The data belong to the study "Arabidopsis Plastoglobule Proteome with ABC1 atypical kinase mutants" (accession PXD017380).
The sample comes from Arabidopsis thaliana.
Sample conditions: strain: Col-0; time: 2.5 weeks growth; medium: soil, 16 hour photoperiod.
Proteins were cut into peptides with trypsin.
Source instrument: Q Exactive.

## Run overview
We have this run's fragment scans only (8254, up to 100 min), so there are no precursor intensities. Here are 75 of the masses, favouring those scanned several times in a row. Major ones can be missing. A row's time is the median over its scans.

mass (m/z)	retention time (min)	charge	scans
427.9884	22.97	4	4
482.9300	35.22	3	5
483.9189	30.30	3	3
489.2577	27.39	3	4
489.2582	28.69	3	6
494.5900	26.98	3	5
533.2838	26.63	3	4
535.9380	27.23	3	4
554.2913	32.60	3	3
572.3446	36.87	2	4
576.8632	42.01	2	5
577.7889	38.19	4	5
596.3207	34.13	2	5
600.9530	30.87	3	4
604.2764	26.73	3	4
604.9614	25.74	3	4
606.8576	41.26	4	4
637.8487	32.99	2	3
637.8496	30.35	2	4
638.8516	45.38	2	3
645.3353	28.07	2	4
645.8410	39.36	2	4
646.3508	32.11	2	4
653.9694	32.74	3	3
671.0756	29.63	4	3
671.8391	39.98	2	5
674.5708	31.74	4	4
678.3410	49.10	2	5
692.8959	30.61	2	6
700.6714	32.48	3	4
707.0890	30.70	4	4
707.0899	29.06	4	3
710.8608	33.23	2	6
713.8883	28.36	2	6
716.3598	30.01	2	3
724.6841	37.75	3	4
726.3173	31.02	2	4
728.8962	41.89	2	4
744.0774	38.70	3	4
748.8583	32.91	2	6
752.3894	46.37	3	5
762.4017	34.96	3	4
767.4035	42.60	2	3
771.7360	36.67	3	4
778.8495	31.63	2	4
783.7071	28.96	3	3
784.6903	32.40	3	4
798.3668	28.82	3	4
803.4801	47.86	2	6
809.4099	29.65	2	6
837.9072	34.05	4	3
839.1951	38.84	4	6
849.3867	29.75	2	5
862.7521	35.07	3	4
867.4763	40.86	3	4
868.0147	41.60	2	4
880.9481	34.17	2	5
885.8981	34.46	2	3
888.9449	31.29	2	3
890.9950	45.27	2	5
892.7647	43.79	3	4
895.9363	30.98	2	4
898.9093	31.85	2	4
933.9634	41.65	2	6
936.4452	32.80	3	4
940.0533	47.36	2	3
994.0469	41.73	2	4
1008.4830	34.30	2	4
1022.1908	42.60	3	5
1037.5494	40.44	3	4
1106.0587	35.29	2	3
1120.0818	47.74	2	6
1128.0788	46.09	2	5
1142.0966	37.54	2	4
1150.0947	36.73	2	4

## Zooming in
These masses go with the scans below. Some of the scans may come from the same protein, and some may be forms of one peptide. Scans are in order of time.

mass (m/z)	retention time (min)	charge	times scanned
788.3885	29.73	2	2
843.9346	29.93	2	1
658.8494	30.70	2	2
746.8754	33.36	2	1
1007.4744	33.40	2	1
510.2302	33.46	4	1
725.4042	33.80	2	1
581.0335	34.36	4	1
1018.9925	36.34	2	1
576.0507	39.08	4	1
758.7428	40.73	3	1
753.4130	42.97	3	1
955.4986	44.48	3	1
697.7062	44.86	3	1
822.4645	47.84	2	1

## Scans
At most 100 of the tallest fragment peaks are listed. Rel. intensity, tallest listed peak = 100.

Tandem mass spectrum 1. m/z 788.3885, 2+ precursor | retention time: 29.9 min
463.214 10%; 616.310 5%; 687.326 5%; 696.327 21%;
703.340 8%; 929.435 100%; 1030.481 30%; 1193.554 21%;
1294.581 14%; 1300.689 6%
Marked peaks: 616.31 (y6+); 703.34 (y7+ +S); 929.44 (y9+ +PE); 1030.48 (y10+ +T); 1193.55 (y11+ +Y); 1294.58 (y12+ +T); 696.33 (y13++ +P); 687.33 (y13-H2O++)
Possible sequences:
  ALPTYTPESPGDATR	99%
From: Transketolase-1, chloroplastic (TKL-1, Q8RWV0)

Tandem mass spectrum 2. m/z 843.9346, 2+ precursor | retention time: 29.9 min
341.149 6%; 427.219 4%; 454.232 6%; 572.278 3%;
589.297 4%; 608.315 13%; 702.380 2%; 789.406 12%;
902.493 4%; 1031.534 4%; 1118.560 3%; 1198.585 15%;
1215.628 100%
Marked peaks: 589.30 (y5+); 702.38 (y6+ +I); 789.41 (y7+ +S); 902.49 (y8+ +L); 1031.53 (y9+ +E); 1118.56 (y10+ +S); 1215.63 (y11+ +P); 608.32 (y11++); 572.28 (y5-NH3+); 1198.59 (y11-NH3+); 454.23 (b5-H2O+); 427.22 (int. PSEL)
Possible sequences:
  IGATEPSELSIQENAK	90%
From: Fructose-bisphosphate aldolase 5, cytosolic (FBA5, O65581)

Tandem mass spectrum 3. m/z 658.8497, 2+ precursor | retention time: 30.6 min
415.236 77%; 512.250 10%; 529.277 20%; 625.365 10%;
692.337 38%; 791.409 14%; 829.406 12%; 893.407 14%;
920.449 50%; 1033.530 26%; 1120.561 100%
Marked peaks: 415.24 (y4+); 529.28 (y5+ +N); 692.34 (y6+ +Y); 791.41 (y7+ +V); 920.45 (y8+ +E); 1033.53 (y9+ +I); 1120.56 (y10+ +S); 625.37 (b6+); 512.25 (y5-NH3+)
Possible sequences:
  PVSIEVYNPNGK	99%
From: Glycerate dehydrogenase HPR, peroxisomal (HPR, Q9C9W5)

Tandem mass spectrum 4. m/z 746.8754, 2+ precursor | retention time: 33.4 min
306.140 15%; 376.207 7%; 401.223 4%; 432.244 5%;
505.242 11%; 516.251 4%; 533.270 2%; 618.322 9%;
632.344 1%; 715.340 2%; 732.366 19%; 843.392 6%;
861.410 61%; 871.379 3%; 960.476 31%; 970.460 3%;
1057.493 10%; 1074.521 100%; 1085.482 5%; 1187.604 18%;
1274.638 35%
Marked peaks: 505.24 (y4+); 618.32 (y5+ +I); 732.37 (y6+ +N); 861.41 (y7+ +E); 960.48 (y8+ +V); 1074.52 (y9+ +N); 1187.60 (y10+ +I); 1274.64 (y11+ +S); 533.27 (b5+); 632.34 (b6+ +V); 715.34 (y6-NH3+); 843.39 (y7-H2O+); 1057.49 (y9-NH3+); 401.22 (b4-H2O+); 516.25 (b5-NH3+)
Possible sequences:
  FASINVENIESNR	99%
From: Fructose-bisphosphate aldolase 5, cytosolic (FBA5, O65581)

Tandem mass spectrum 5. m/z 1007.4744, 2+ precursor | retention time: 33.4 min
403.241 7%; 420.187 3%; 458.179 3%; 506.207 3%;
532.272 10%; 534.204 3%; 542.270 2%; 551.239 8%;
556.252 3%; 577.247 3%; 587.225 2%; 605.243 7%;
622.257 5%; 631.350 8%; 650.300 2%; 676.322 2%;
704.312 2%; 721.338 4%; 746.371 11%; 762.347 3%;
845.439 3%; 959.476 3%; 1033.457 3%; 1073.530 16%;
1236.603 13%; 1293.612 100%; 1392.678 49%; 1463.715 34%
Marked peaks: 532.27 (y5+); 631.35 (y6+ +V); 746.37 (y7+ +D); 845.44 (y8+ +V); 959.48 (y9+ +N); 1073.53 (y10+ +N); 1236.60 (y11+ +Y); 1293.61 (y12+ +G); 1392.68 (y13+ +V); 1463.72 (y14+ +A); 420.19 (b4+); 622.26 (b6+ +MA); 721.34 (b7+ +V); 534.20 (b5-NH3+); 605.24 (b6-NH3+); 704.31 (b7-NH3+)
Possible sequences:
  AFSNMAVGYNNVDVEAANK	99%
From: Glycerate dehydrogenase HPR, peroxisomal (HPR, Q9C9W5)

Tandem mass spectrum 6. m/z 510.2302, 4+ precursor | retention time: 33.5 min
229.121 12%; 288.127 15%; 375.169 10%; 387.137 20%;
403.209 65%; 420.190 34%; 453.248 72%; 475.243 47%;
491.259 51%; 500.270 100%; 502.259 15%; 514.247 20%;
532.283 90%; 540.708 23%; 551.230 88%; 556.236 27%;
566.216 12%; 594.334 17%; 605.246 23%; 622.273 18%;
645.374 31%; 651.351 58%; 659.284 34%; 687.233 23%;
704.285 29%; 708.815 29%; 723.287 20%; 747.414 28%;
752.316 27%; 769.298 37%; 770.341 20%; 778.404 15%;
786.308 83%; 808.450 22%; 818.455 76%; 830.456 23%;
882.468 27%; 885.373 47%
Marked peaks: 532.28 (y5+); 770.34 (y7+ +D[Cation:Al]V); 659.28 (y12++); 708.82 (y13++ +V); 420.19 (b4+); 551.23 (b5+ +M); 622.27 (b6+ +A); 752.32 (y7-H2O+); 605.25 (b6-NH3+)
Possible sequences:
  AFSNMAVGYNNVDVEAANK + an aluminium ion in place of three protons (+23.958 Da) (site open)	40%
From: Glycerate dehydrogenase HPR, peroxisomal (HPR, Q9C9W5), if the peptide is right

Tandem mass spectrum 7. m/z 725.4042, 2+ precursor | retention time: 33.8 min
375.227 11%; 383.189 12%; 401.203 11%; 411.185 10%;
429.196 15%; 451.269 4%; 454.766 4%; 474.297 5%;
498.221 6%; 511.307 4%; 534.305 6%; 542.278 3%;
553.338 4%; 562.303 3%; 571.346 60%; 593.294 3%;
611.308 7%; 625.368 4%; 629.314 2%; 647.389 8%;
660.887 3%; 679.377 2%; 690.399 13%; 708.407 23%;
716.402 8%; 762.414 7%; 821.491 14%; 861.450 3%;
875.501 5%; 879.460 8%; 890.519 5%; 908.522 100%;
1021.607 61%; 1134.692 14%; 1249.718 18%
Marked peaks: 375.23 (y3+ +LDK); 474.30 (y4+ +V); 571.35 (y5+ +P); 708.41 (y6+ +H); 821.49 (y7+ +L); 908.52 (y8+ +S); 454.77 (y8++); 1021.61 (y9+ +I); 511.31 (y9++); 1134.69 (y10+ +L); 1249.72 (y11+ +D); 625.37 (y11++); 660.89 (y12++ +A); 429.20 (b4+); 542.28 (b5+ +I); 629.31 (b6+ +S); 879.46 (b8+ +LH); 553.34 (y5-H2O+); 690.40 (y6-H2O+); 890.52 (y8-H2O+); 411.19 (b4-H2O+); 611.31 (b6-H2O+); 861.45 (b8-H2O+); 401.20 (a4+); 716.40 (parent-H2O++); 451.27 (int. ISLH)
Possible sequences:
  EADLISLHPVLDK	99%
From: Glycerate dehydrogenase HPR, peroxisomal (HPR, Q9C9W5)

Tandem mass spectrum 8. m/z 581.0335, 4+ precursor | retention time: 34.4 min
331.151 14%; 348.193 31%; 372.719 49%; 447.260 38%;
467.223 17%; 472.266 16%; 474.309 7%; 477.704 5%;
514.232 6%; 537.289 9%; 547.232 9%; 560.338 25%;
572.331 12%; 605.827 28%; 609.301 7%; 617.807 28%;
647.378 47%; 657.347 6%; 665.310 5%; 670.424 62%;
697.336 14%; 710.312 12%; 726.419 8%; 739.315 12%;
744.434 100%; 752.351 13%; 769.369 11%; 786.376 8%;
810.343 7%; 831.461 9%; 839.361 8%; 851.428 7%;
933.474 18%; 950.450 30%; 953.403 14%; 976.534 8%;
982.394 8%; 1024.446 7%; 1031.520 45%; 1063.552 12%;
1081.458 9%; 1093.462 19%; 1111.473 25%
Marked peaks: 348.19 (y3+ +NSK); 447.26 (y4+ +V); 560.34 (y5+ +I); 647.38 (y6+ +S); 744.43 (y7+ +P); 372.72 (y7++); 831.46 (y8+ +S); 605.83 (y12++); 710.31 (b6+); 839.36 (b7+ +E); 953.40 (b8+ +N); 1024.45 (b9+ +A); 1111.47 (b10+ +S); 726.42 (y7-H2O+); 1093.46 (b10-H2O+)
Possible sequences:
  VDPFLNENASPPNASPSIVNSK plus an aluminium ion in place of three protons (+23.958 Da), site not determined	90%
From: Glycerate dehydrogenase HPR, peroxisomal (HPR, Q9C9W5)

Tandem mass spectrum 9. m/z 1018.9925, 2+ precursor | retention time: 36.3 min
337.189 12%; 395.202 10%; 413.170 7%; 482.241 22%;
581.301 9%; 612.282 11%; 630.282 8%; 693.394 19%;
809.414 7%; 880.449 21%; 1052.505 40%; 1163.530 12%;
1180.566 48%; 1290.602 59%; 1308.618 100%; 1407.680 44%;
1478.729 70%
Marked peaks: 395.20 (y3+ +YGR); 482.24 (y4+ +S); 581.30 (y5+ +V); 809.41 (y7+ +DL); 880.45 (y8+ +A); 1052.51 (y10+ +GD); 1180.57 (y11+ +Q); 1308.62 (y12+ +Q); 1407.68 (y13+ +V); 1478.73 (y14+ +A); 630.28 (b6+); 1163.53 (y11-NH3+); 1290.60 (y12-H2O+); 612.28 (b6-H2O+)
Possible sequences:
  ELGMQAVQQGDADLVSYGR	99%
From: 12-oxophytodienoate reductase 3 (OPR3, Q9FUP0)

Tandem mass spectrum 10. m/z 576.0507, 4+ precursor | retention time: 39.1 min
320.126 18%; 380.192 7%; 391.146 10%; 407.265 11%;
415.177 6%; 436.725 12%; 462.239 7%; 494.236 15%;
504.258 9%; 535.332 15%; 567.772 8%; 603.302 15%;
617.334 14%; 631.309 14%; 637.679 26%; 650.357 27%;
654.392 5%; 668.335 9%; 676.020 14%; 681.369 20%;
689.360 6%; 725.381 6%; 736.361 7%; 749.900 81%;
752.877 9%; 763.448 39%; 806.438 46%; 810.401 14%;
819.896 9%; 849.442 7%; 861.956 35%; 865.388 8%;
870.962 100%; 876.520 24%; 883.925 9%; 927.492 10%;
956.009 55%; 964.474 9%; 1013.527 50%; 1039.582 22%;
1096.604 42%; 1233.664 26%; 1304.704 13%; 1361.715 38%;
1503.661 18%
Marked peaks: 407.27 (y3+ +FLK); 535.33 (y4+ +Q); 650.36 (y5+ +D); 763.45 (y6+ +I); 876.52 (y7+ +L); 1039.58 (y8+ +Y); 1096.60 (y9+ +G); 1233.66 (y10+ +H); 617.33 (y10++); 1304.70 (y11+ +A); 1361.72 (y12+ +G); 681.37 (y12++); 749.90 (y13++ +H); 806.44 (y14++ +I); 870.96 (y15++ +E); 927.49 (y16++ +I); 956.01 (y17++ +G); 637.68 (y17+++); 1013.53 (y18++ +D); 676.02 (y18+++); 883.93 (b17++); 861.96 (y15-H2O++); 320.13 (int. GFD); 380.19 (int. EIH)
Possible sequences:
  AGFDGIEIHGAHGYLIDQFLK	99%
From: 12-oxophytodienoate reductase 3 (OPR3, Q9FUP0)

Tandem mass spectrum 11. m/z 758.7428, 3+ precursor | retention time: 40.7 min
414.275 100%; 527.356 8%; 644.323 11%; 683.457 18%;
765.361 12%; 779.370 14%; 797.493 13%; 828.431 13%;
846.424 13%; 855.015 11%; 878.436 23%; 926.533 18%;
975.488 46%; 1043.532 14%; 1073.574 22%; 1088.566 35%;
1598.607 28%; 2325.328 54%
Marked peaks: 414.28 (y4+); 527.36 (y5+ +I); 683.46 (y7+ +GV); 797.49 (y8+ +N); 926.53 (y9+ +E); 1073.57 (y10+ +M[Oxidation]); 846.42 (b8+); 975.49 (b9+ +E); 1088.57 (b10+ +L); 828.43 (b8-H2O+)
Possible sequences:
  TTDGKPFVELLM[Oxidation]ENGVIPGIK	90%
From: Fructose-bisphosphate aldolase 5, cytosolic (FBA5, O65581)

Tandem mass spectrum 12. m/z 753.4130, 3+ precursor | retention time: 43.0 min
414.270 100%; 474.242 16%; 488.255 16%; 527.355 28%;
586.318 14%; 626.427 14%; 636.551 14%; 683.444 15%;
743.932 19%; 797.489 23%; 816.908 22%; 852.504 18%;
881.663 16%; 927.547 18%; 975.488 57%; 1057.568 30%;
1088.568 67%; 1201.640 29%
Relative to scan 11, the neutral mass is about 15.99 Da lighter. The peaks in common include that scan's b9+, b10+, y4+, y5+, y7+ and y8+. Moved by the same mass: that scan's y10+ to 1057.57.
Marked peaks: 414.27 (y4+); 527.36 (y5+ +I); 626.43 (y6+ +V); 683.44 (y7+ +G); 797.49 (y8+ +N); 1057.57 (y10+ +ME); 975.49 (b9+); 1088.57 (b10+ +L); 1201.64 (b11+ +L); 816.91 (b15++)
Possible sequences:
  TTDGKPFVELLMENGVIPGIK	90%
From: Fructose-bisphosphate aldolase 5, cytosolic (FBA5, O65581)

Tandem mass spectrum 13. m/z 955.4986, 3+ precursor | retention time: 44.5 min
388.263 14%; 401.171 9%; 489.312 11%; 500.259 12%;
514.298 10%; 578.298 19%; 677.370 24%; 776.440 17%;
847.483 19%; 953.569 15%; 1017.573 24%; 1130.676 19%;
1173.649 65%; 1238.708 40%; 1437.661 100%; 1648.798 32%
Marked peaks: 578.30 (y5+); 677.37 (y6+ +V); 776.44 (y7+ +V); 847.48 (y8+ +A); 1017.57 (y10+ +GL); 1130.68 (y11+ +L); 1437.66 (b14+)
Possible sequences:
  VSPAIDHLDATDSDPLSLGLAVVGM[Oxidation]LNK	90%
From: 12-oxophytodienoate reductase 3 (OPR3, Q9FUP0)

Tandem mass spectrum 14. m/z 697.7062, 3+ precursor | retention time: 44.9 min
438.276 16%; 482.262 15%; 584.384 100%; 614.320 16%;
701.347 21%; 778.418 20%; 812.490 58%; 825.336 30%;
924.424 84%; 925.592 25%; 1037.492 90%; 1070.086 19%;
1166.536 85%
Marked peaks: 584.38 (y5+); 812.49 (y7+ +DL); 825.34 (b8+); 924.42 (b9+ +V); 1037.49 (b10+ +L); 1166.54 (b11+ +E); 438.28 (int. LPNL)
Possible sequences:
  DGSEALHDVLELDLPNLLK	90%
From: Ornithine aminotransferase, mitochondrial (DELTA-OAT, Q9FNK4)

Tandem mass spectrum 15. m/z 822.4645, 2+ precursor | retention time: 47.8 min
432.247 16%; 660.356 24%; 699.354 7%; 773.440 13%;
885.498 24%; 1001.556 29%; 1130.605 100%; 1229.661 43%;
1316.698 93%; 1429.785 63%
Marked peaks: 432.25 (y4+); 660.36 (y6+ +DL); 773.44 (y7+ +I); 1001.56 (y9+ +DI); 1130.61 (y10+ +E); 1229.66 (y11+ +V); 1316.70 (y12+ +S); 1429.79 (y13+ +L)
Possible sequences:
  TILSVEDIIDLIGDK	99%
From: Glycerate dehydrogenase HPR, peroxisomal (HPR, Q9C9W5)

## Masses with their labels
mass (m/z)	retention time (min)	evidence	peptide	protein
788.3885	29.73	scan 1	ALPTYTPESPGDATR	TKL-1
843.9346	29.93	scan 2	IGATEPSELSIQENAK	FBA5
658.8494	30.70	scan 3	PVSIEVYNPNGK	HPR
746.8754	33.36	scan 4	FASINVENIESNR	FBA5
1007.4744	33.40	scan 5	AFSNMAVGYNNVDVEAANK	HPR
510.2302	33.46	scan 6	AFSNMAVGYNNVDVEAANK with an aluminium ion in place of three protons (+23.958 Da) (unlocalised) (only a guess)	HPR, if the peptide is right
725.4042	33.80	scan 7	EADLISLHPVLDK	HPR
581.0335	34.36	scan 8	VDPFLNENASPPNASPSIVNSK with an aluminium ion in place of three protons (+23.958 Da); the site is not settled	HPR
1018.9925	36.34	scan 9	ELGMQAVQQGDADLVSYGR	OPR3
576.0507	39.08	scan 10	AGFDGIEIHGAHGYLIDQFLK	OPR3
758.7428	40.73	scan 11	TTDGKPFVELLM[Oxidation]ENGVIPGIK	FBA5
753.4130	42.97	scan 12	TTDGKPFVELLMENGVIPGIK	FBA5
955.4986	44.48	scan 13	VSPAIDHLDATDSDPLSLGLAVVGM[Oxidation]LNK	OPR3
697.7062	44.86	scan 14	DGSEALHDVLELDLPNLLK	DELTA-OAT
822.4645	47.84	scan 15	TILSVEDIIDLIGDK	HPR

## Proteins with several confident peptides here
- Scans 2, 4, 11 and 12: 3 peptides of Fructose-bisphosphate aldolase 5, cytosolic (FBA5, O65581). These scans cover residues 40-52, 83-103 and 149-164 of its 358 residues.
- Scans 3, 5, 7, 8 and 15: 5 peptides of Glycerate dehydrogenase HPR, peroxisomal (HPR, Q9C9W5). These scans cover residues 4-15, 48-62, 89-107, 236-248 and 356-377 of its 386 residues. Scan 6 may belong here too.
- Scans 9, 10 and 13: 3 peptides of 12-oxophytodienoate reductase 3 (OPR3, Q9FUP0). These scans cover residues 178-198, 239-266 and 326-344 of its 391 residues.